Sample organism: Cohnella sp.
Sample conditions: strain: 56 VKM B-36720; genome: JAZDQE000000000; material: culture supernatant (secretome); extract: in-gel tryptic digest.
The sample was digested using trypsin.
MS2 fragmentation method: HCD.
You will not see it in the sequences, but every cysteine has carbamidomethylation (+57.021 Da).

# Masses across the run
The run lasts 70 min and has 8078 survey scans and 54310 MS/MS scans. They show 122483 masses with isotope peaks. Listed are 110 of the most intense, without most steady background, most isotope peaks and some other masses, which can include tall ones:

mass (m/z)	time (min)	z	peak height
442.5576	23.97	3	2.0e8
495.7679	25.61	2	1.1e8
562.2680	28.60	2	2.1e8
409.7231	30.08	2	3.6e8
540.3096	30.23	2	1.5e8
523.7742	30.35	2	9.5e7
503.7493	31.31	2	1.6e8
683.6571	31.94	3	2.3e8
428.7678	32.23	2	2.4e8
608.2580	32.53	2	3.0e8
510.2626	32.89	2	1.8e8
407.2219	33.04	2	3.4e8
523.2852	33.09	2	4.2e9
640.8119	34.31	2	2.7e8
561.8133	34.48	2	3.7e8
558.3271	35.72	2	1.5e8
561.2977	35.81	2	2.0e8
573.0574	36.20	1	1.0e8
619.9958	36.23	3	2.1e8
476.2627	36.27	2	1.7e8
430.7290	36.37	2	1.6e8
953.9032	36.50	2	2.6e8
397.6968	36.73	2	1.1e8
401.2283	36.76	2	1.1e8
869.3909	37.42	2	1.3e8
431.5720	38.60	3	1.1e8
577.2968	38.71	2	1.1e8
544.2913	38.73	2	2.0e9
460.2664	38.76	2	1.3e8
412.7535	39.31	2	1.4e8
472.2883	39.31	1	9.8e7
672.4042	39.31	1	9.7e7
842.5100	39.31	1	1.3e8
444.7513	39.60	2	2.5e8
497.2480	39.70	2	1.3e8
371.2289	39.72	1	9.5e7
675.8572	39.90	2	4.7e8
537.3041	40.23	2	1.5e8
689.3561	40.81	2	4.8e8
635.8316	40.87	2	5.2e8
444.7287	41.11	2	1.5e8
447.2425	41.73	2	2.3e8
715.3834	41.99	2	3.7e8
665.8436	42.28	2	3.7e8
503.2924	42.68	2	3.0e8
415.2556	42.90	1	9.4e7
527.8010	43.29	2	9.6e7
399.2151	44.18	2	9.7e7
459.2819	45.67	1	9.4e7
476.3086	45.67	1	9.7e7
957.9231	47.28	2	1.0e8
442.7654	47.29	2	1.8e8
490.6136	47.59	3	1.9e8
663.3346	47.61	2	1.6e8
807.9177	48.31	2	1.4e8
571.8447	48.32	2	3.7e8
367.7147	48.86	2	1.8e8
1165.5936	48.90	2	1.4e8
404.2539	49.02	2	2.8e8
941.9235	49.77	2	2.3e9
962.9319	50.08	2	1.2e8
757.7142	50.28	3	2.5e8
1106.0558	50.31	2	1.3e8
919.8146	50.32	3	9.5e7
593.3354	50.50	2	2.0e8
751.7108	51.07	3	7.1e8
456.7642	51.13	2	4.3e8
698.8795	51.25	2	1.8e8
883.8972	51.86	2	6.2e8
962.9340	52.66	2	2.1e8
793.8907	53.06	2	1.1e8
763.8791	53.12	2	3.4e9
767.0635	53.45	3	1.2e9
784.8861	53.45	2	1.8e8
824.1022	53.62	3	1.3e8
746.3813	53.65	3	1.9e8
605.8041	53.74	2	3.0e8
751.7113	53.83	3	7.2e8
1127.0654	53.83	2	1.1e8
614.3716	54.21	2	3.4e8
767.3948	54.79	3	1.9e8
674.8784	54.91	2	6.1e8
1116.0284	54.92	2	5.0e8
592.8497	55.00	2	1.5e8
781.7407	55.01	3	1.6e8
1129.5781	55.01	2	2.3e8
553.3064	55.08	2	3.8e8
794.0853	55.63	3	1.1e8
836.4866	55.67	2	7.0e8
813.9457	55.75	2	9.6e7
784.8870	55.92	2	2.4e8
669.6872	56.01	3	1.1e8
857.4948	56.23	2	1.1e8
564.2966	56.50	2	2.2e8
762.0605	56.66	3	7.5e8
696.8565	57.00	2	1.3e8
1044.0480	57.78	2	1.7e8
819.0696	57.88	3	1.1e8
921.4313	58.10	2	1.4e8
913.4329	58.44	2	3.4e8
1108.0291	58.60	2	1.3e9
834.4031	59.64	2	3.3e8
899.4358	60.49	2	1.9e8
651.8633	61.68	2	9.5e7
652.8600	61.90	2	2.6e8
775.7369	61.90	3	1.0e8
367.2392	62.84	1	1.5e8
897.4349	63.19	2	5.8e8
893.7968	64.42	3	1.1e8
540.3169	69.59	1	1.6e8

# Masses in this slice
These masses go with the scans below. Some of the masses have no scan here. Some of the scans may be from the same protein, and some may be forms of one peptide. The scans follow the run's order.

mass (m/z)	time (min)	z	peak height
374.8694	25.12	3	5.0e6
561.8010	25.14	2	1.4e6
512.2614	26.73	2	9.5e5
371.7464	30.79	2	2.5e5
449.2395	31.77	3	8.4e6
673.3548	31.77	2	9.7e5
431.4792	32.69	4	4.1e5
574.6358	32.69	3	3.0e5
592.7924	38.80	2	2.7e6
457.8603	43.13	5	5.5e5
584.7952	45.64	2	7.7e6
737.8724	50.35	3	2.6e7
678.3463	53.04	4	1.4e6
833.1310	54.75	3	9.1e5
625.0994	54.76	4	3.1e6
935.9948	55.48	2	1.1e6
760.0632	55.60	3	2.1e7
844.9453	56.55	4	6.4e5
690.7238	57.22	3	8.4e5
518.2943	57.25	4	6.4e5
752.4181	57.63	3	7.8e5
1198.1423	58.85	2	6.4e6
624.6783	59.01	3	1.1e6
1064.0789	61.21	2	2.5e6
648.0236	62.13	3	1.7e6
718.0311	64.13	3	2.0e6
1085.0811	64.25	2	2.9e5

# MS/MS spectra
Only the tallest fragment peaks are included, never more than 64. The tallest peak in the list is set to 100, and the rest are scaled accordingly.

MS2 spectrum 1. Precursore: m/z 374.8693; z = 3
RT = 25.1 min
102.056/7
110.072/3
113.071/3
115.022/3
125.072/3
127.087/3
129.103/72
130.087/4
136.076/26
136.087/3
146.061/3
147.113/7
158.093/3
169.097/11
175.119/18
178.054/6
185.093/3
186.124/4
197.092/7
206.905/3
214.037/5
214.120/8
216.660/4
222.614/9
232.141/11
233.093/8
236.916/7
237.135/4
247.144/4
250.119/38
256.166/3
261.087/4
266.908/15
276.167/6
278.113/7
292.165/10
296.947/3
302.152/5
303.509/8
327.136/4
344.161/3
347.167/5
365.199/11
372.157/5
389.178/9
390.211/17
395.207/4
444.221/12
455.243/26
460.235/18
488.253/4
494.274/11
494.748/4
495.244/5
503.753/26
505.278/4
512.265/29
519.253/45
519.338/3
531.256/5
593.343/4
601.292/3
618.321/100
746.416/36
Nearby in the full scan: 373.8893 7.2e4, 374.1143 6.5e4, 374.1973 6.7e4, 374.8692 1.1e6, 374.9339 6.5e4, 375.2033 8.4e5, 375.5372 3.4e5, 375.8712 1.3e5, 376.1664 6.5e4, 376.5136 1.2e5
Fragment assignments: 175.12 -> y1 +R, 276.17 -> y2 +T, 390.21 -> y3 +N, 519.25 -> y4 +E, 618.32 -> y5 +V, 746.42 -> y6 +K, 455.24 -> y7++ +Y, 512.27 -> y8++ +N, 214.12 -> b2 +VN, 505.28 -> b4 +YK, 158.09 -> y1-NH3, 601.29 -> y5-NH3, 365.20 -> y6-NH3++, 503.75 -> y8-NH3++, 197.09 -> b2-NH3, 488.25 -> b4-NH3, 186.12 -> a2, 250.12 -> NY-CO internal, 278.11 -> NY internal, 292.17 -> YK internal, 102.06 -> imm(E), 136.08 -> imm(Y)
Peptide: VNYKVENTR
Match confidence: 0.99

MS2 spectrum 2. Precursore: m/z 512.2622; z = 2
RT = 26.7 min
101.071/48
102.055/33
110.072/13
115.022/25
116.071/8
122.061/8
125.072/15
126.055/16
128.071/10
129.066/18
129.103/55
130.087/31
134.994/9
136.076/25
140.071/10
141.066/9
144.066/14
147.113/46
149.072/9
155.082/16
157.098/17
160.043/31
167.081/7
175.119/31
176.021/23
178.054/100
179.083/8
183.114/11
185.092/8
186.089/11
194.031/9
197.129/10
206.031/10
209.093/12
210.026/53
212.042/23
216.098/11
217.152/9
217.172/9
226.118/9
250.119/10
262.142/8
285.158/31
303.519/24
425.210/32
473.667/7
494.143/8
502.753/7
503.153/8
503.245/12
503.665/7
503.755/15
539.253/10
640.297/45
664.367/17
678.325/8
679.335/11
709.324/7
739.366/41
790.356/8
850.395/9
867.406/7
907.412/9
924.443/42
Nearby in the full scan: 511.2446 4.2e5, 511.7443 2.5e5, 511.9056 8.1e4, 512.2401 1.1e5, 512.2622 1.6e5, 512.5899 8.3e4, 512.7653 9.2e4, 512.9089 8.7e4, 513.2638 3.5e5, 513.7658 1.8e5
Fragment assignments: 147.11 -> y1 +K, 262.14 -> y2 +D, 425.21 -> y3 +Y, 539.25 -> y4 +N, 640.30 -> y5 +T, 739.37 -> y6 +V, 924.44 -> y8 +GQ, 157.10 -> b2 +VG, 285.16 -> b3 +Q, 130.09 -> y1-NH3, 850.40 -> y7-NH3, 907.41 -> y8-NH3, 129.10 -> a2, 503.25 -> parent-H2O++, 503.76 -> parent-NH3++, 101.07 -> imm(Q), 136.08 -> imm(Y)
Peptide: VGQVTNYDK
Match confidence: 0.99

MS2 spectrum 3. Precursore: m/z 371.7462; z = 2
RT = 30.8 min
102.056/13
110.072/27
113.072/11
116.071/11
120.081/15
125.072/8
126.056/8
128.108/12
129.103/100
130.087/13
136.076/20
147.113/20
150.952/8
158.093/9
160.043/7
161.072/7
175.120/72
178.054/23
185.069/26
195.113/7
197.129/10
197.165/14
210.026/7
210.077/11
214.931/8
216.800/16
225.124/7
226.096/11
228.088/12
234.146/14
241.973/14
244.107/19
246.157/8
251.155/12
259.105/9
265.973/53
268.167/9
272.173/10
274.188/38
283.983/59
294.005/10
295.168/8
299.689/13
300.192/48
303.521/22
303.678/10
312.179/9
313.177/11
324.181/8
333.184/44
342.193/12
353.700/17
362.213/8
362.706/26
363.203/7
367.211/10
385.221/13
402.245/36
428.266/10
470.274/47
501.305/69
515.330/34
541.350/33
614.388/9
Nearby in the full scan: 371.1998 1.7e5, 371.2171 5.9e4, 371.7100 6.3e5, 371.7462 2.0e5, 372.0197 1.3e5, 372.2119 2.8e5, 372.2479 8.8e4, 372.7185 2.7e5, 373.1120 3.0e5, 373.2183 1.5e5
Fragment assignments: 147.11 -> y1 +K, 234.15 -> y2 +S, 501.31 -> y5 +PGL, 251.16 -> y5++, 614.39 -> y6 +L, 129.10 -> y1-H2O, 130.09 -> y1-NH3
Peptide: KLPGLSK
Match confidence: 0.45

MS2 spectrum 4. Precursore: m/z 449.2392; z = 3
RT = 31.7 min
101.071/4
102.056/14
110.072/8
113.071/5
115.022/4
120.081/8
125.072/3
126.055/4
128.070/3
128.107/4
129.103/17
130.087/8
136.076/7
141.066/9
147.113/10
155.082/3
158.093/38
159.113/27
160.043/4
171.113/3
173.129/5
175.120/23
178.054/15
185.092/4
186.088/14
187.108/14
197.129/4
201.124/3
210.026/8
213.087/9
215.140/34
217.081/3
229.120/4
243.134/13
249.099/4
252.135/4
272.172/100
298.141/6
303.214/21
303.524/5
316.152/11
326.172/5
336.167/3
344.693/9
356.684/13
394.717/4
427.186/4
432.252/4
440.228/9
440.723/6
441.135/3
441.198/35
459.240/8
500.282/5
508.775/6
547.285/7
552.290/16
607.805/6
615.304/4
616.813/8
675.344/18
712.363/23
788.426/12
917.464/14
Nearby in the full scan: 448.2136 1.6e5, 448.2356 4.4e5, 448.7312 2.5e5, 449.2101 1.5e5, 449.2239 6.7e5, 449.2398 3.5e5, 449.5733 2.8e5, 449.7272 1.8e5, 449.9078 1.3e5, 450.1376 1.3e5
Fragment assignments: 175.12 -> y1 +R, 303.21 -> y2 +K, 547.29 -> y4 +ED, 675.34 -> y5 +Q, 788.43 -> y6 +I, 394.72 -> y6++, 917.46 -> y7 +E, 459.24 -> y7++, 508.78 -> y8++ +V, 552.29 -> y9++ +S, 616.81 -> y10++ +E, 243.13 -> b2 +IE, 158.09 -> y1-NH3, 607.81 -> y10-H2O++, 215.14 -> a2, 298.14 -> ESV-H2O internal, 316.15 -> ESV internal, 101.07 -> imm(Q), 102.06 -> imm(E)
Peptide: IESVEIQEDKR
Match confidence: 0.99

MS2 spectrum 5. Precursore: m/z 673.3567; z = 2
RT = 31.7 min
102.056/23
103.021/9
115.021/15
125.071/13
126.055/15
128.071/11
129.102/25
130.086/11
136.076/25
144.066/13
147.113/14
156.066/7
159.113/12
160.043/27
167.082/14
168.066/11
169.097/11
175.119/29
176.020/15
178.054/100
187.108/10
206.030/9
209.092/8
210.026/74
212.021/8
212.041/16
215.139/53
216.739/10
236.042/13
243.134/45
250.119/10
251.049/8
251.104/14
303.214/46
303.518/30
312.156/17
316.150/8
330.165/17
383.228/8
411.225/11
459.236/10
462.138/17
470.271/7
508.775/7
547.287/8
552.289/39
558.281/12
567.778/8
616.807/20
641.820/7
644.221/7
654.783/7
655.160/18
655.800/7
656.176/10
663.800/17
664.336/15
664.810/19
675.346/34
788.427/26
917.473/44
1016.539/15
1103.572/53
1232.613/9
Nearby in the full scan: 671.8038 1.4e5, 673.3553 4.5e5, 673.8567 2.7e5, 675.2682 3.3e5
Same neutral mass as scan 4, in a different charge state and at about the same time. The peaks in common include that scan's y4, y5, y6, y7, y7++, y8++, y9++ and y10++.
Fragment assignments: 175.12 -> y1 +R, 303.21 -> y2 +K, 547.29 -> y4 +ED, 675.35 -> y5 +Q, 788.43 -> y6 +I, 917.47 -> y7 +E, 459.24 -> y7++, 1016.54 -> y8 +V, 508.78 -> y8++, 1103.57 -> y9 +S, 552.29 -> y9++, 1232.61 -> y10 +E, 616.81 -> y10++, 243.13 -> b2 +IE, 330.17 -> b3 +S, 558.28 -> b5 +VE, 312.16 -> b3-H2O, 411.23 -> b4-H2O, 215.14 -> a2, 159.11 -> SV-CO internal, 169.10 -> SV-H2O internal, 187.11 -> SV internal, 316.15 -> ESV internal, 102.06 -> imm(E)
Peptide: IESVEIQEDKR
Match confidence: 0.99

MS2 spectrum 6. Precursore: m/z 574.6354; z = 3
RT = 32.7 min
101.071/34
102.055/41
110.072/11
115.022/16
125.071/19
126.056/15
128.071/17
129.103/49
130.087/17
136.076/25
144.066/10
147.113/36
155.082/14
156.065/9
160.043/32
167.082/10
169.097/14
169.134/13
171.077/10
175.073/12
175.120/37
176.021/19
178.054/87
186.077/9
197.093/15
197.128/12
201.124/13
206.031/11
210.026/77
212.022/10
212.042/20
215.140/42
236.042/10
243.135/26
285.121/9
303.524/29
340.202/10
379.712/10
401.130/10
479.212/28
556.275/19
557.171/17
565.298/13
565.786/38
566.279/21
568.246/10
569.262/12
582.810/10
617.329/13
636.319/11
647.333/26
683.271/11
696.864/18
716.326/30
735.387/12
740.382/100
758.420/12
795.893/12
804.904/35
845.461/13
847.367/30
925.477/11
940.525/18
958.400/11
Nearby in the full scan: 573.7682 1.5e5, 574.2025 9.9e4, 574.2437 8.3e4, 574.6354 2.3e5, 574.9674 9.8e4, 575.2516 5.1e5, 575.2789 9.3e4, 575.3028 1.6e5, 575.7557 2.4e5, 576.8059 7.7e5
Relative to scan 5, the neutral mass is about 376.19 Da heavier. Shared peaks include that scan's b2 and y1. Shifted by that mass, divided by the ion's charge: scan 5's y7++ to 647.33 (y10++ here), y8++ to 696.86 (y11++ here), y9++ to 740.38 (y12++ here), y10++ to 804.90 (y13++ here).
Fragment assignments: 175.12 -> y1 +R, 340.20 -> y5++, 582.81 -> y9++, 647.33 -> y10++ +E, 696.86 -> y11++ +V, 740.38 -> y12++ +S, 804.90 -> y13++ +E, 243.14 -> b2 +IE, 795.89 -> y13-H2O++, 215.14 -> a2, 101.07 -> imm(Q), 102.06 -> imm(E), 136.08 -> imm(Y)
Peptide: IESVEIQEDKRYGR
Match confidence: 0.99

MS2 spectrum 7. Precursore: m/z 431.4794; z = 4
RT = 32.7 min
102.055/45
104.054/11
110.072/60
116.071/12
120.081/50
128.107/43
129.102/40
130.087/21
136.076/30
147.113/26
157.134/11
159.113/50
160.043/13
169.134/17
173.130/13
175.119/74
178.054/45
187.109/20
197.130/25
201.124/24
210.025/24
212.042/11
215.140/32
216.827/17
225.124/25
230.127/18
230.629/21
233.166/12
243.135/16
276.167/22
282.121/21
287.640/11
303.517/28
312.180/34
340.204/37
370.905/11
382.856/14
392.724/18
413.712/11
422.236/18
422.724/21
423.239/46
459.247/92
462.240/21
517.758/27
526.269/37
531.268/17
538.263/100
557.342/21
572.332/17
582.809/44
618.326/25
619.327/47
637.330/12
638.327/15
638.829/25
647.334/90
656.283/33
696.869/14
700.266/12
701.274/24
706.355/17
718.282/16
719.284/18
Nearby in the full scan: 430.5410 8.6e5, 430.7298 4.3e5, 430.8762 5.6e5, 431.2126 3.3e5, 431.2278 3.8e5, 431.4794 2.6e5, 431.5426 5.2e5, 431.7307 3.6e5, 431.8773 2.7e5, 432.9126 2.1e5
Fragment assignments: 175.12 -> y1 +R, 340.20 -> y5++, 462.24 -> y7++ +ED, 526.27 -> y8++ +Q, 582.81 -> y9++ +I, 647.33 -> y10++ +E, 696.87 -> y11++ +V, 243.14 -> b2 +IE, 517.76 -> y8-NH3++, 638.33 -> y10-H2O++, 225.12 -> b2-H2O, 215.14 -> a2, 102.06 -> imm(E), 136.08 -> imm(Y), 638.83 -> y10-H2O++ iso1
Peptide: IESVEIQEDKRYGR isolated at M+1
Match confidence: 0.99

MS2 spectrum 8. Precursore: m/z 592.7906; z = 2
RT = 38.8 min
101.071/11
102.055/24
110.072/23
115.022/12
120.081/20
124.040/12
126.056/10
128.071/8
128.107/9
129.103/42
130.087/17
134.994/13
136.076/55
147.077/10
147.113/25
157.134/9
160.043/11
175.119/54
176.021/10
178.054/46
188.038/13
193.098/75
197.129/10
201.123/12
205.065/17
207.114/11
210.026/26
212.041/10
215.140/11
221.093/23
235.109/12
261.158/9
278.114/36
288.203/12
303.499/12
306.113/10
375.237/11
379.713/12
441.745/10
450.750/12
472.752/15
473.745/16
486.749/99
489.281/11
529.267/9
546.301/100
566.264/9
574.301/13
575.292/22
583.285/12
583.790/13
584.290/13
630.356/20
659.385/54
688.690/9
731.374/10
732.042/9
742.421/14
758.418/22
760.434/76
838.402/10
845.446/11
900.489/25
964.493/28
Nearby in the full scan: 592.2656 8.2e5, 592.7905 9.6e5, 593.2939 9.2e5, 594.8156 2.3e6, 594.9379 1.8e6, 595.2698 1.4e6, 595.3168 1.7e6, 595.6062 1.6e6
Fragment assignments: 175.12 -> y1 +R, 288.20 -> y2 +L, 375.24 -> y3 +S, 489.28 -> y4 +N, 546.30 -> y5 +G, 659.39 -> y6 +L, 760.43 -> y7 +T, 964.49 -> y9 +GM(+15.99), 221.09 -> b2 +GY, 278.11 -> b3 +G, 742.42 -> y7-H2O, 900.49 -> y9-CH4SO, 473.75 -> y9-H2O++, 193.10 -> a2, 583.79 -> parent-H2O++, 197.13 -> TL-H2O internal, 201.12 -> SL internal, 205.07 -> GM(+15.99) internal, 215.14 -> TL internal, 306.11 -> GM(+15.99)T internal, 136.08 -> imm(Y), 584.29 -> parent-H2O++ iso1
Peptide: GYGM(+15.99)TLGNSLR
Match confidence: 0.99

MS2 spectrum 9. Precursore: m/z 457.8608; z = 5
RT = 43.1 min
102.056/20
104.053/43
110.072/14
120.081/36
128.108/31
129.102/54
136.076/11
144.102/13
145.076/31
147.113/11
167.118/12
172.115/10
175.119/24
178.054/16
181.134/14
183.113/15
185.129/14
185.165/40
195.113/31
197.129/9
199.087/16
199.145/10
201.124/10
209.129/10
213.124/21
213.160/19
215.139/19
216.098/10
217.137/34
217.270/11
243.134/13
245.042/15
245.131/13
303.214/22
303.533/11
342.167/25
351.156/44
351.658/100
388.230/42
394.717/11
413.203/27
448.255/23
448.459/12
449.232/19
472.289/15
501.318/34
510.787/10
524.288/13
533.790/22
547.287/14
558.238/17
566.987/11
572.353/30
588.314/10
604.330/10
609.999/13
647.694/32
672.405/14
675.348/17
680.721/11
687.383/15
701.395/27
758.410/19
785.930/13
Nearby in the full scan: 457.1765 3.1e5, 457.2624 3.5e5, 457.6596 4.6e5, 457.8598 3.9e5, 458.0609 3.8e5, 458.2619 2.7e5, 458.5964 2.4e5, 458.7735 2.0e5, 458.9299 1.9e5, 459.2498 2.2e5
Fragment assignments: 175.12 -> y1 +R, 303.21 -> y2 +K, 547.29 -> y4 +ED, 675.35 -> y5 +Q, 394.72 -> y6++ +I, 449.23 -> y11+++, 785.93 -> y13++ +PK, 524.29 -> y13+++, 566.99 -> y14+++ +K, 610.00 -> y15+++ +E, 647.69 -> y16+++ +I, 680.72 -> y17+++ +V, 245.13 -> b2 +MI, 217.14 -> a2, 102.06 -> imm(E), 104.05 -> imm(M)
Peptide: MIVIEKPKIESVEIQEDKR isolated at M+1
Match confidence: 0.99

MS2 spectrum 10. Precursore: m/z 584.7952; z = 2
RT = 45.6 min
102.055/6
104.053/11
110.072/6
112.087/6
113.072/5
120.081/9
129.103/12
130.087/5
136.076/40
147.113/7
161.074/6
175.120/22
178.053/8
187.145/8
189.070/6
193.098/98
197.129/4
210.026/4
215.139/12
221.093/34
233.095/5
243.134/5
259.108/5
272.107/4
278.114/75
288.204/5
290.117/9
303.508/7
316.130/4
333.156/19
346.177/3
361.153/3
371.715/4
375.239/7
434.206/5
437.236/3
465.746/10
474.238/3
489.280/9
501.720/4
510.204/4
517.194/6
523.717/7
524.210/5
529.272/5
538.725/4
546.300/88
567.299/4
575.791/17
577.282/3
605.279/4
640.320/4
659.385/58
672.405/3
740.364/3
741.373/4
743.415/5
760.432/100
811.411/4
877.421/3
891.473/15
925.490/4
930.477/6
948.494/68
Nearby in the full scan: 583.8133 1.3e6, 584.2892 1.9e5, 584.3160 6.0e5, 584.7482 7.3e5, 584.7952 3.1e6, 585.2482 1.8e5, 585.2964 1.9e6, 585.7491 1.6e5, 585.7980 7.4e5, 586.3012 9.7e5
Against scan 8, the neutral mass is about 15.99 Da lighter. The peaks in common include scan 8's b3, y1, y2, y3, y4, y5, y6 and y7. Moved by the same mass: that scan's y9 to 948.49.
Fragment assignments: 175.12 -> y1 +R, 288.20 -> y2 +L, 375.24 -> y3 +S, 489.28 -> y4 +N, 546.30 -> y5 +G, 659.39 -> y6 +L, 760.43 -> y7 +T, 891.47 -> y8 +M, 948.49 -> y9 +G, 221.09 -> b2 +GY, 278.11 -> b3 +G, 510.20 -> b5 +MT, 529.27 -> y5-NH3, 371.72 -> y7-H2O++, 437.24 -> y8-H2O++, 930.48 -> y9-H2O, 465.75 -> y9-H2O++, 605.28 -> b6-H2O, 193.10 -> a2, 575.79 -> parent-H2O++, 161.07 -> GM-CO internal, 187.15 -> TL-CO internal, 189.07 -> GM internal, 197.13 -> TL-H2O internal, 215.14 -> TL internal, 233.10 -> MT internal, 272.11 -> GMT-H2O internal, 290.12 -> GMT internal, 346.18 -> MTL internal, 104.05 -> imm(M), 112.09 -> imm(R-NH3), 136.08 -> imm(Y)
Peptide: GYGMTLGNSLR
Match confidence: 0.99

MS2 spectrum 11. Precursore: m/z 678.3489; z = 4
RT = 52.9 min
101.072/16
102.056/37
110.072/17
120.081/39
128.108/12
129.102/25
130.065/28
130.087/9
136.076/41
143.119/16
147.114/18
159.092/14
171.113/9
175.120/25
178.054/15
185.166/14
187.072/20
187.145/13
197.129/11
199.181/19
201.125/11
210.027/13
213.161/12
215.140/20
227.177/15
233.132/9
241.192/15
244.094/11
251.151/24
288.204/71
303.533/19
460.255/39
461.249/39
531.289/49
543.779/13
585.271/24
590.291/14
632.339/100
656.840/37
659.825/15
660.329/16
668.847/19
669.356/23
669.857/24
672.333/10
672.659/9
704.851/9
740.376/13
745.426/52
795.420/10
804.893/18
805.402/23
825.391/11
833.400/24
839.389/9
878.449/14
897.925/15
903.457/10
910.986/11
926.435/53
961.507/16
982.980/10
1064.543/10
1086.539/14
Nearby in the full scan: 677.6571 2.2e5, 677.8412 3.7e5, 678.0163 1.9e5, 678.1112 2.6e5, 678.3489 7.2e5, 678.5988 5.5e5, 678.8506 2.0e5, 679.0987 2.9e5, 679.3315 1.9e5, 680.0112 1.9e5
Fragment assignments: 175.12 -> y1 +R, 288.20 -> y2 +I, 460.26 -> y4 +GD, 531.29 -> y5 +A, 632.34 -> y6 +T, 745.43 -> y7 +I, 251.15 -> b2 +IH, 839.39 -> b7, 704.85 -> b12++, 740.38 -> b13++ +A, 804.89 -> b14++ +E, 833.40 -> b15++ +G, 897.93 -> b16++ +E, 926.44 -> b17++ +G, 982.98 -> b18++ +I, 244.09 -> GEG internal, 102.06 -> imm(E), 110.07 -> imm(H)
Peptide: IHSDEEKVLEIDAEGEGIITAGDIR isolated at M+1
Match confidence: 0.99

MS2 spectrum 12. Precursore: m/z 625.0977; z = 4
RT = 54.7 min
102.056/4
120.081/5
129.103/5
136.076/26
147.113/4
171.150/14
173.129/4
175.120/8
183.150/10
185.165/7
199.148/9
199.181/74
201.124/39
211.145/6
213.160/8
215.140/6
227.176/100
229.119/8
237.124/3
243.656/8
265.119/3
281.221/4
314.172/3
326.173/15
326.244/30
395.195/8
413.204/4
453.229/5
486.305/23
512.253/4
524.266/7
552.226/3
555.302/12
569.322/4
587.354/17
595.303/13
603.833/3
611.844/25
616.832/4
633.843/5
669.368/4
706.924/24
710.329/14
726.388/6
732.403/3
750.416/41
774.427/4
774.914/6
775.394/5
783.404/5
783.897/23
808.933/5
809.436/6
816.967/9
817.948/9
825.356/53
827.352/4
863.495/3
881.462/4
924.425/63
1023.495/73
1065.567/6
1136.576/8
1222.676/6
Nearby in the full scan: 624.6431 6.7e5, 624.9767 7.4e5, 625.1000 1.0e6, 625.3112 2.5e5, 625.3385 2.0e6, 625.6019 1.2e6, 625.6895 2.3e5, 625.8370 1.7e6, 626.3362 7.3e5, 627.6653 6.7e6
Fragment assignments: 175.12 -> y1 +R, 486.31 -> y4 +PIT, 243.66 -> y4++, 587.35 -> y5 +T, 750.42 -> y6 +Y, 863.50 -> y7 +I, 1065.57 -> y9 +DS, 555.30 -> b10++, 1222.68 -> b11 +I, 611.84 -> b11++, 774.43 -> b14++ +PID, 817.95 -> b15++ +S, 732.40 -> y6-H2O, 808.93 -> b15-H2O++, 809.44 -> b15-NH3++, 326.17 -> PID internal, 413.20 -> PIDS internal, 102.06 -> imm(E), 136.08 -> imm(Y)
Peptide: NKKEDQPIGVIPIDSIYTPITR
Match confidence: 0.90
Apparently also in the isolation window: ILVVDDAAFMR [z=2] - 227.18 -> b2, 326.24 -> b3, 453.23 -> y3, 524.27 -> y4, 595.30 -> y5, 710.33 -> y6, 825.36 -> y7, 924.43 -> y8, 1023.50 -> y9, 1136.58 -> y10

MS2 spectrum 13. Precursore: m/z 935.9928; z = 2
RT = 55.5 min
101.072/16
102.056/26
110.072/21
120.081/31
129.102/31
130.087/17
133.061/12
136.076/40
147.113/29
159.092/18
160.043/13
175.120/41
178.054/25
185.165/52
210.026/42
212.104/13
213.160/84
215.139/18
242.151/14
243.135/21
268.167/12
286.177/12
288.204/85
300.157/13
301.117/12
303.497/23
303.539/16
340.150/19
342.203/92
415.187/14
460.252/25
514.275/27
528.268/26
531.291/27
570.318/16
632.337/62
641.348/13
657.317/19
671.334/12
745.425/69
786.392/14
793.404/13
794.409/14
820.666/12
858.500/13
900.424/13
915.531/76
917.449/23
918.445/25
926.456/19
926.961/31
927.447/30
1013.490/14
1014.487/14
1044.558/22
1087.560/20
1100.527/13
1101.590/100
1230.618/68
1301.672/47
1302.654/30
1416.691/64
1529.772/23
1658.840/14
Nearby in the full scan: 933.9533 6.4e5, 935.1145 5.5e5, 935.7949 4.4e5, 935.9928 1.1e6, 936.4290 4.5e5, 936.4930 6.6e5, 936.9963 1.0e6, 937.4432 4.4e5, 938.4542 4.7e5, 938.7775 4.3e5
Fragment assignments: 175.12 -> y1 +R, 288.20 -> y2 +I, 460.25 -> y4 +GD, 531.29 -> y5 +A, 632.34 -> y6 +T, 745.43 -> y7 +I, 858.50 -> y8 +I, 915.53 -> y9 +G, 1044.56 -> y10 +E, 1101.59 -> y11 +G, 1230.62 -> y12 +E, 1301.67 -> y13 +A, 1416.69 -> y14 +D, 1529.77 -> y15 +I, 1658.84 -> y16 +E, 213.16 -> b2 +VL, 342.20 -> b3 +E, 570.32 -> b5 +ID, 641.35 -> b6 +A, 1013.49 -> b10, 514.28 -> y10-NH3++, 185.17 -> a2, 215.14 -> IT internal, 243.14 -> LE internal, 268.17 -> ITA-H2O internal, 286.18 -> ITA internal, 300.16 -> IDA internal, 102.06 -> imm(E), 1014.49 -> b10 iso1
Peptide: VLEIDAEGEGIITAGDIR
Match confidence: 0.99

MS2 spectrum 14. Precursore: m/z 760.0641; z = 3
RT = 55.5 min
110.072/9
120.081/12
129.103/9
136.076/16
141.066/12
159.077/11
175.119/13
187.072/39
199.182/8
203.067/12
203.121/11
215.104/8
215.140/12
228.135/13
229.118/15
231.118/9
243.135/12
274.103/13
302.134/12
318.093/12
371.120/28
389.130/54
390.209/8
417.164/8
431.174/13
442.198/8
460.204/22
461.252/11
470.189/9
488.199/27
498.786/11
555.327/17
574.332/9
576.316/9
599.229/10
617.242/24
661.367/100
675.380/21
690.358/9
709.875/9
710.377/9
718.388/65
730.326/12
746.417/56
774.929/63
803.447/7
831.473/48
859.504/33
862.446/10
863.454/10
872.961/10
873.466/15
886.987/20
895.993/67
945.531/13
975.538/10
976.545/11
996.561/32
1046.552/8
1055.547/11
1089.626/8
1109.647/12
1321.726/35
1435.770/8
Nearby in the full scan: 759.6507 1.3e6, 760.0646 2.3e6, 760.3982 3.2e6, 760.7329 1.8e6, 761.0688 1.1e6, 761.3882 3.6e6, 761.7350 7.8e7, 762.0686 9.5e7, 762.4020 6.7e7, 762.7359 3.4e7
Fragment assignments: 175.12 -> y1 +R, 390.21 -> y4 +SGA, 461.25 -> y5 +A, 574.33 -> y6 +L, 675.38 -> y7 +T, 746.42 -> y8 +A, 859.50 -> y9 +I, 996.56 -> y10 +H, 498.79 -> y10++, 1109.65 -> y11 +L, 555.33 -> y11++, 1321.73 -> y13 +PD, 661.37 -> y13++, 1435.77 -> y14 +N, 718.39 -> y14++, 774.93 -> y15++ +L, 831.47 -> y16++ +I, 895.99 -> y17++ +E, 945.53 -> y18++ +V, 1046.55 -> y20++ +SD, 187.07 -> b2 +AD, 274.10 -> b3 +S, 389.13 -> b4 +D, 488.20 -> b5 +V, 617.24 -> b6 +E, 730.33 -> b7 +I, 709.88 -> y14-NH3++, 886.99 -> y17-H2O++, 371.12 -> b4-H2O, 470.19 -> b5-H2O, 599.23 -> b6-H2O, 159.08 -> a2, 460.20 -> a5, 203.07 -> DS internal, 215.10 -> DV internal, 215.14 -> TL internal, 228.14 -> LN internal, 229.12 -> VE internal, 243.14 -> EI internal, 302.13 -> SDV internal, 318.09 -> DSD internal, 417.16 -> DSDV internal, 576.32 -> PDLHI internal, 110.07 -> imm(H), 710.38 -> y14-NH3++ iso1
Peptide: ADSDVEILNPDLHIATLASGAR
Match confidence: 0.99

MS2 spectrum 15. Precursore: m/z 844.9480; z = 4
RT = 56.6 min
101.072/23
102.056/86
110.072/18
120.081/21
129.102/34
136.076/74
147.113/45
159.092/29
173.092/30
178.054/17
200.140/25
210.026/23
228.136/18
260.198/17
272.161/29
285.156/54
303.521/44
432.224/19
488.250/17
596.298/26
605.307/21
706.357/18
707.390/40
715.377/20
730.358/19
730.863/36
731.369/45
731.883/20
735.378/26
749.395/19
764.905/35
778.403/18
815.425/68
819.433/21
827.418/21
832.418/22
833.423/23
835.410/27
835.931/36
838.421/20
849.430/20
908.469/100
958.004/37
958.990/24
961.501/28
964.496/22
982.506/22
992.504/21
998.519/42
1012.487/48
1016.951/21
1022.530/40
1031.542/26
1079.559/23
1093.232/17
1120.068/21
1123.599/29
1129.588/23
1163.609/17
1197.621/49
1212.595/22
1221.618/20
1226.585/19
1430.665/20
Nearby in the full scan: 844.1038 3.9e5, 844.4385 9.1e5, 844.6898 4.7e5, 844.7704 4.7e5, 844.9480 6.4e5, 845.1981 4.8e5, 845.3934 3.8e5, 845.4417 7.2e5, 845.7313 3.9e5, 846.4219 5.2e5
Fragment assignments: 147.11 -> y1 +K, 707.39 -> y14++, 764.91 -> y15++ +D, 815.43 -> y16++ +T, 908.47 -> y17++ +W, 958.00 -> y18++ +V, 1022.53 -> y19++ +E, 1129.59 -> y21++ +TL, 964.50 -> y26+++, 285.16 -> b3 +VGQ, 200.14 -> y2-H2O, 129.10 -> a2, 101.07 -> imm(Q), 102.06 -> imm(E), 136.08 -> imm(Y), 159.09 -> imm(W)
Peptide: VGQVTNYDKLTLEVWTDGSIRPEEAVSLGAK isolated at M+1
Match confidence: 0.80
Other candidates: VGQVTN(+0.98)YDKLTLEVWTDGSIRPEEAVSLGAK - 0.05

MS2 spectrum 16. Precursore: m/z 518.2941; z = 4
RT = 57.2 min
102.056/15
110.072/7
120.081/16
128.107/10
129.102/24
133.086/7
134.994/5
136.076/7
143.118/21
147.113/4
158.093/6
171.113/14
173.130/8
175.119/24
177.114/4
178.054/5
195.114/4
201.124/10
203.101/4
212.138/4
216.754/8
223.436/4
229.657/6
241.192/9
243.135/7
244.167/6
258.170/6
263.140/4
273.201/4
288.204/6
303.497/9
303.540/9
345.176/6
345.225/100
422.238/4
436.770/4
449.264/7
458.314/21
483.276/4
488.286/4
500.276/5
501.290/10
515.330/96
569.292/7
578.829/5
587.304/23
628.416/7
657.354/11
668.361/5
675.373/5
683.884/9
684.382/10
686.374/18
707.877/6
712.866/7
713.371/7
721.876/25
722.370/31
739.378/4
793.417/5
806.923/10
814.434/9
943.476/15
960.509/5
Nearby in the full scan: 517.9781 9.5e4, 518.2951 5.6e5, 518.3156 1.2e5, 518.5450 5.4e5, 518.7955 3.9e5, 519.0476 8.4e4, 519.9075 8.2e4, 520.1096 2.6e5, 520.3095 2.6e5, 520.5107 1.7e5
Fragment assignments: 175.12 -> y1 +R, 288.20 -> y2 +L, 345.23 -> y3 +G, 458.31 -> y4 +L, 229.66 -> y4++, 515.33 -> y5 +G, 258.17 -> y5++, 628.42 -> y6 +L, 587.30 -> b5, 686.37 -> b6 +V, 814.43 -> b7 +Q, 943.48 -> b8 +E, 657.35 -> b11++ +KLE, 721.88 -> b12++ +E, 806.92 -> b14++ +LG, 158.09 -> y1-NH3, 683.88 -> y12-H2O++, 684.38 -> y12-NH3++, 569.29 -> b5-H2O, 668.36 -> b6-H2O, 712.87 -> b12-H2O++, 143.12 -> LG-CO internal, 171.11 -> LG internal, 173.13 -> SL-CO internal, 201.12 -> SL internal, 243.14 -> LE internal, 500.28 -> EKLE internal, 102.06 -> imm(E), 713.37 -> b12-H2O++ iso1
Peptide: KSLEEVQEKLEELGLGLR
Match confidence: 0.99

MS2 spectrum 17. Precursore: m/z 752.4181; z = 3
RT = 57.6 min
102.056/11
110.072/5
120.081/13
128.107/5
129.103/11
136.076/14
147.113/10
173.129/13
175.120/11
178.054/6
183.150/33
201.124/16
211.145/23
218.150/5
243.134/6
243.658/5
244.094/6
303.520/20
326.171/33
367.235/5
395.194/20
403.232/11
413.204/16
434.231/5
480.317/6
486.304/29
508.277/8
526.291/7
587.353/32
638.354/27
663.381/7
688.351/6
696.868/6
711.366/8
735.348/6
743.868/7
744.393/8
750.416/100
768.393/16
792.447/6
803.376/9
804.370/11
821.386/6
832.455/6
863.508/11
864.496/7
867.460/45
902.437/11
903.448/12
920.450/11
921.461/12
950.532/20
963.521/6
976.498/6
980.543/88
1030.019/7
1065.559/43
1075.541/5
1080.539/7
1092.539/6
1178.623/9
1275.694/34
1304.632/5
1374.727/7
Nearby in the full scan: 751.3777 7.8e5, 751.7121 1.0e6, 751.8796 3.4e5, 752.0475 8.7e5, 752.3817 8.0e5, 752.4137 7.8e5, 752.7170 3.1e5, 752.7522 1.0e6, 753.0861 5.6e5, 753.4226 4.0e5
Against scan 12, this peptide measures about 242.13 Da lighter. Recurring here: scan 12's y1, y4, y4++, y5, y6, y7 and y9. Shifted by that mass, divided by the ion's charge: that scan's b10++ to 434.23 (b8++ here), b11 to 980.54 (b9 here), b15++ to 696.87 (b13++ here).
Fragment assignments: 175.12 -> y1 +R, 486.30 -> y4 +PIT, 243.66 -> y4++, 587.35 -> y5 +T, 750.42 -> y6 +Y, 863.51 -> y7 +I, 950.53 -> y8 +S, 1065.56 -> y9 +D, 1275.69 -> y11 +PI, 638.35 -> y11++, 711.37 -> b6, 768.39 -> b7 +G, 867.46 -> b8 +V, 434.23 -> b8++, 980.54 -> b9 +I, 696.87 -> b13++, 963.52 -> b9-NH3, 1374.73 -> b13-H2O, 688.35 -> b13-NH3++, 173.13 -> SI-CO internal, 183.15 -> PI-CO internal, 201.12 -> SI internal, 211.15 -> PI internal, 244.09 -> DQ internal, 326.17 -> PID internal, 367.24 -> PIGV internal, 413.20 -> PIDS internal, 480.32 -> PIGVI internal, 526.29 -> PIDSI internal, 102.06 -> imm(E), 136.08 -> imm(Y)
Peptide: KEDQPIGVIPIDSIYTPITR
Match confidence: 0.99

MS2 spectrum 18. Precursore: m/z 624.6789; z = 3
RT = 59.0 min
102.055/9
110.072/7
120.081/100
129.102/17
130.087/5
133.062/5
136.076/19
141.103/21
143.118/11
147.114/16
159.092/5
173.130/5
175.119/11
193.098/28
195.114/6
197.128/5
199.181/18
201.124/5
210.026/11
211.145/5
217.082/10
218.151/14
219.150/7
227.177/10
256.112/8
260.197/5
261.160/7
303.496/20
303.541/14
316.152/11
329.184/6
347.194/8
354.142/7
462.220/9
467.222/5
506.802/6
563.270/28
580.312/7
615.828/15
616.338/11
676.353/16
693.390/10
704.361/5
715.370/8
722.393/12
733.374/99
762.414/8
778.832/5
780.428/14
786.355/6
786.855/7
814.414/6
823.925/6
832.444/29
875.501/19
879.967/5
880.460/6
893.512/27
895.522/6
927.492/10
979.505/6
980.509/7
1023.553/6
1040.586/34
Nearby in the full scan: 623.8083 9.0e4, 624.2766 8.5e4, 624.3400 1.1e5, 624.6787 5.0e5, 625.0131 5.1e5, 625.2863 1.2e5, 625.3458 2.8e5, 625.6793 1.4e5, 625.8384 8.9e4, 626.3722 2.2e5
Fragment assignments: 147.11 -> y1 +K, 218.15 -> y2 +A, 347.19 -> y3 +E, 462.22 -> y4 +D, 563.27 -> y5 +T, 676.35 -> y6 +L, 733.37 -> y7 +G, 832.44 -> y8 +V, 979.51 -> y9 +F, 879.97 -> y16++, 227.18 -> b2 +IL, 580.31 -> b5 +TDH, 693.39 -> b6 +L, 780.43 -> b7 +S, 893.51 -> b8 +L, 1040.59 -> b9 +F, 129.10 -> y1-H2O, 130.09 -> y1-NH3, 201.12 -> y2-NH3, 329.18 -> y3-H2O, 715.37 -> y7-H2O, 762.41 -> b7-H2O, 875.50 -> b8-H2O, 199.18 -> a2, 217.08 -> TD internal, 261.16 -> LF internal, 354.14 -> TDH internal, 102.06 -> imm(E), 110.07 -> imm(H), 120.08 -> imm(F), 980.51 -> y9 iso1
Peptide: ILTDHLSLFVGLTDEAK
Match confidence: 0.99

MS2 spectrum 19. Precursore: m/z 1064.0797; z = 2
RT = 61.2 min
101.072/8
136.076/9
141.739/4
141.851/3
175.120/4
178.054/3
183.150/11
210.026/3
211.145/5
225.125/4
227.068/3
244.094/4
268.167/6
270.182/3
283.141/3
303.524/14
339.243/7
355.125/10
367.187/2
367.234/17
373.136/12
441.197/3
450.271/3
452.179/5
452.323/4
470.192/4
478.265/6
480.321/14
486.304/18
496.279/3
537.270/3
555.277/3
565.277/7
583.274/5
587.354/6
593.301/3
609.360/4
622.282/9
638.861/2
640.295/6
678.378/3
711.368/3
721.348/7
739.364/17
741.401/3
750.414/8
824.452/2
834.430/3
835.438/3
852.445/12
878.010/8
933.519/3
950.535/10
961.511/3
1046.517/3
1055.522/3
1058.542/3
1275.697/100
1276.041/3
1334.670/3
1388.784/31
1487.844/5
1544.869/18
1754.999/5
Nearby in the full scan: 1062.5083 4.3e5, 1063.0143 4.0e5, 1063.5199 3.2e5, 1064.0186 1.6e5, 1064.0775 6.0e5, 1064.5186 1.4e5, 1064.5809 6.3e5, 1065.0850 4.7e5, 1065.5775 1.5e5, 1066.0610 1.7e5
Compared with scan 17, the neutral mass is about 128.09 Da lighter. Shared peaks include that scan's y1, y4, y5, y6, y8 and y11. Shifted by that mass: scan 17's b6 to 583.27 (b5 here), b7 to 640.30 (b6 here), b8 to 739.36 (b7 here), b9 to 852.45 (b8 here).
Fragment assignments: 175.12 -> y1 +R, 486.30 -> y4 +PIT, 587.35 -> y5 +T, 750.41 -> y6 +Y, 950.54 -> y8 +SI, 1275.70 -> y11 +PID, 1388.78 -> y12 +I, 1487.84 -> y13 +V, 1544.87 -> y14 +G, 1755.00 -> y16 +PI, 878.01 -> y16++, 373.14 -> b3 +EDQ, 470.19 -> b4 +P, 583.27 -> b5 +I, 640.30 -> b6 +G, 739.36 -> b7 +V, 852.45 -> b8 +I, 227.07 -> b2-H2O, 355.13 -> b3-H2O, 452.18 -> b4-H2O, 622.28 -> b6-H2O, 721.35 -> b7-H2O, 834.43 -> b8-H2O, 555.28 -> a5, 711.37 -> a7, 824.45 -> a8, 183.15 -> PI-CO internal, 211.15 -> PI internal, 244.09 -> DQ internal, 268.17 -> PIG internal, 270.18 -> IGV internal, 367.23 -> PIGV internal, 480.32 -> PIGVI internal, 101.07 -> imm(Q), 136.08 -> imm(Y), 835.44 -> b8-H2O iso1
Peptide: EDQPIGVIPIDSIYTPITR
Match confidence: 0.99

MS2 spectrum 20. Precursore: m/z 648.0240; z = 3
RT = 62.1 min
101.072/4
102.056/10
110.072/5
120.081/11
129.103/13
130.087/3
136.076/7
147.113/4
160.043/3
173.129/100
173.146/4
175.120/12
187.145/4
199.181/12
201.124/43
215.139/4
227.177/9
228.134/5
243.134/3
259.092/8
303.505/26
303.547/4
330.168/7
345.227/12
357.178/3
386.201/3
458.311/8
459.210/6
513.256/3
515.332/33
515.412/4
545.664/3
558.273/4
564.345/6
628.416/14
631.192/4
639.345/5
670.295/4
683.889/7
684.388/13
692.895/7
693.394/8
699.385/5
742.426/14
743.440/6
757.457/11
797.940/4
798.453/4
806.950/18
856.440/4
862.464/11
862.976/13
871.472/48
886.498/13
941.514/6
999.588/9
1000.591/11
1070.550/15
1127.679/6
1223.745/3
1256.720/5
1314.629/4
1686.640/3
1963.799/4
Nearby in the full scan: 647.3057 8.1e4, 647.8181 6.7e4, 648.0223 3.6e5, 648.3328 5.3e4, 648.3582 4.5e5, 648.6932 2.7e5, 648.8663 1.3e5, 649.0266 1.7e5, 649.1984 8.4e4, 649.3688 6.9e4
Compared with scan 16, the neutral mass is about 128.10 Da lighter. The peaks in common include that scan's y1, y3, y4, y5 and y6. Shifted by that mass: that scan's b5 to 459.21 (b4 here), b6 to 558.27 (b5 here).
Fragment assignments: 175.12 -> y1 +R, 345.23 -> y3 +GL, 458.31 -> y4 +L, 515.33 -> y5 +G, 628.42 -> y6 +L, 757.46 -> y7 +E, 886.50 -> y8 +E, 999.59 -> y9 +L, 1127.68 -> y10 +K, 564.35 -> y10++, 1256.72 -> y11 +E, 692.90 -> y12++ +Q, 742.43 -> y13++ +V, 806.95 -> y14++ +E, 871.47 -> y15++ +E, 201.12 -> b2 +SL, 330.17 -> b3 +E, 459.21 -> b4 +E, 558.27 -> b5 +V, 1314.63 -> b11, 683.89 -> y12-H2O++, 684.39 -> y12-NH3++, 797.94 -> y14-H2O++, 862.46 -> y15-H2O++, 173.13 -> a2, 215.14 -> LE-CO internal, 228.13 -> VQ internal, 243.13 -> LE internal, 259.09 -> EE internal, 357.18 -> EVQ internal, 386.20 -> QEK internal, 101.07 -> imm(Q), 102.06 -> imm(E), 693.39 -> y12++ iso1, 1000.59 -> y9 iso1
Peptide: SLEEVQEKLEELGLGLR
Match confidence: 0.99

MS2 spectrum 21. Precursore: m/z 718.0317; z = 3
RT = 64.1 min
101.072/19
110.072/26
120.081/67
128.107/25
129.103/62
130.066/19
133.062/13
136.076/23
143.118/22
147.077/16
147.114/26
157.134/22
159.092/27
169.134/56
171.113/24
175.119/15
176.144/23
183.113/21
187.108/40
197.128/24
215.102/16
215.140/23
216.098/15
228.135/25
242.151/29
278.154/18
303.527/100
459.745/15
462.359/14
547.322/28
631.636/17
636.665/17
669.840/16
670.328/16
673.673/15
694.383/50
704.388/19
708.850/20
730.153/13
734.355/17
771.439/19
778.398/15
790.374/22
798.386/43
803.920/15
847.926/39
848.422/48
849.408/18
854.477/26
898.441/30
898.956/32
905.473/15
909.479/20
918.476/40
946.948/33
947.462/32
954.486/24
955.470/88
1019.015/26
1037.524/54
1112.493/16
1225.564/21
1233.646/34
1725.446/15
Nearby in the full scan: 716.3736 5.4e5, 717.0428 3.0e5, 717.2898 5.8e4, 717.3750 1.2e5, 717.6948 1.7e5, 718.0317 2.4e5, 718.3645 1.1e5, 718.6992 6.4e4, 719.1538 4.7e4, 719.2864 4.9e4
Fragment assignments: 147.11 -> y1 +K, 278.15 -> y2 +M, 1112.49 -> y9, 1225.56 -> y10 +I, 669.84 -> y11++ +L, 734.36 -> y12++ +E, 798.39 -> y13++ +Q, 847.93 -> y14++ +V, 898.44 -> y15++ +T, 955.47 -> y16++ +N, 242.15 -> b3 +AGI, 129.10 -> y1-H2O, 946.95 -> y16-NH3++, 909.48 -> b9-NH3, 101.07 -> a2, 848.42 -> y14++ iso1
Peptide: AGINTVQELITKTEEDMMK isolated at M+1
Match confidence: 0.99

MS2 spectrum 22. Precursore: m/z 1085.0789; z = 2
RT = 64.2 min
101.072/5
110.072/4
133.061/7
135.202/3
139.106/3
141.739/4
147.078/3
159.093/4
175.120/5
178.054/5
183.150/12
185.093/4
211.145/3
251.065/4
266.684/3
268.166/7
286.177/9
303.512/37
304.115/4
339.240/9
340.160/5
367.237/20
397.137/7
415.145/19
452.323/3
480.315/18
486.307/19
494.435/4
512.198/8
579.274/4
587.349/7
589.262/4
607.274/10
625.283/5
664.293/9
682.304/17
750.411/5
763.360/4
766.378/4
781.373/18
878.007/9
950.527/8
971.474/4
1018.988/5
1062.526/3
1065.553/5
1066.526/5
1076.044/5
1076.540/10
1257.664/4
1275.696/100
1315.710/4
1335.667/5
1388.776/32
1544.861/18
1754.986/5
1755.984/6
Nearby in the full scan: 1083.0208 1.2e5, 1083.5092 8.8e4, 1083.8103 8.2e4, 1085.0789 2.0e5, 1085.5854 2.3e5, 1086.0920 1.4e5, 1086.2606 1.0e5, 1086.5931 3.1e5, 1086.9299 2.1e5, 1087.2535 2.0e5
Relative to scan 19, the neutral mass is about 42.00 Da heavier. Shared peaks include that scan's y5, y6, y8, y11, y12, y14, y16 and y16++. Moved by the same mass: scan 19's b3 to 415.15, b4 to 512.20, b5 to 625.28, b6 to 682.30, b7 to 781.37.
Fragment assignments: 175.12 -> y1 +R, 486.31 -> y4 +PIT, 587.35 -> y5 +T, 750.41 -> y6 +Y, 950.53 -> y8 +SI, 1065.55 -> y9 +D, 1275.70 -> y11 +PI, 1388.78 -> y12 +I, 1544.86 -> y14 +GV, 1754.99 -> y16 +PI, 878.01 -> y16++, 415.15 -> b3 +(+42.01)-EDQ, 512.20 -> b4 +P, 625.28 -> b5 +I, 682.30 -> b6 +G, 781.37 -> b7 +V, 1257.66 -> y11-H2O, 397.14 -> b3-H2O, 607.27 -> b5-H2O, 664.29 -> b6-H2O, 763.36 -> b7-H2O, 183.15 -> PI-CO internal, 211.15 -> PI internal, 268.17 -> PIG internal, 480.32 -> PIGVI internal, 101.07 -> imm(Q), 1755.98 -> y16 iso1
Peptide: (+42.01)-EDQPIGVIPIDSIYTPITR
Match confidence: 0.85

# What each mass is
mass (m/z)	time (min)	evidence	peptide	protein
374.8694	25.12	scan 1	VNYKVENTR	rpoA
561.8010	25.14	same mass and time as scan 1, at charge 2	VNYKVENTR	rpoA
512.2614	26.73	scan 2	VGQVTNYDK	rpoA
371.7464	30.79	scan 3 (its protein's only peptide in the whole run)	KLPGLSK (only a guess)	Ppx/GppA phosphatase family protein (A0ABT6TCN0), if the peptide is right (rests on one peptide)
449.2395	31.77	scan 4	IESVEIQEDKR	rpoA
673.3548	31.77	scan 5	IESVEIQEDKR	rpoA
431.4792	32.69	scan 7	IESVEIQEDKRYGR isolated at M+1	rpoA
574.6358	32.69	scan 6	IESVEIQEDKRYGR	rpoA
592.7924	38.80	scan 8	GYGM(+15.99)TLGNSLR	rpoA
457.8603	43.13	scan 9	MIVIEKPKIESVEIQEDKR isolated at M+1	rpoA
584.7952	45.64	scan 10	GYGMTLGNSLR	rpoA
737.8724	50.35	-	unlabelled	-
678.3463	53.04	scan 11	IHSDEEKVLEIDAEGEGIITAGDIR isolated at M+1	rpoA
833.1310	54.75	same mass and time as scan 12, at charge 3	NKKEDQPIGVIPIDSIYTPITR	rpoA
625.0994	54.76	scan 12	NKKEDQPIGVIPIDSIYTPITR	rpoA
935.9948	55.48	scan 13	VLEIDAEGEGIITAGDIR	rpoA
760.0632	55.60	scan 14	ADSDVEILNPDLHIATLASGAR	rpoA
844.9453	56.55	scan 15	VGQVTNYDKLTLEVWTDGSIRPEEAVSLGAK isolated at M+1 (uncertain)	rpoA
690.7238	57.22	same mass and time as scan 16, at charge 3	KSLEEVQEKLEELGLGLR	rpoA
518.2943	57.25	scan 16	KSLEEVQEKLEELGLGLR	rpoA
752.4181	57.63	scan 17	KEDQPIGVIPIDSIYTPITR	rpoA
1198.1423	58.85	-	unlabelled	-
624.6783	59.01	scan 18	ILTDHLSLFVGLTDEAK	rpoA
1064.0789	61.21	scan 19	EDQPIGVIPIDSIYTPITR	rpoA
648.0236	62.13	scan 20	SLEEVQEKLEELGLGLR	rpoA
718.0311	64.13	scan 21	AGINTVQELITKTEEDMMK isolated at M+1	rpoA
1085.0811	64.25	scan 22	(+42.01)-EDQPIGVIPIDSIYTPITR	rpoA

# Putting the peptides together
- Scans 1, 2, 4, 5, 6, 7, 8, 9, 10, 11, 12, 13, 14, 15, 16, 17, 18, 19, 20, 21 and 22: 17 peptides of DNA-directed RNA polymerase subunit alpha (rpoA, A0ABT6TAV5, Cohnella hashimotonis). These scans cover residues 1-22, 31-41, 89-135, 154-232, 269-287 and 294-311 of its 314 residues.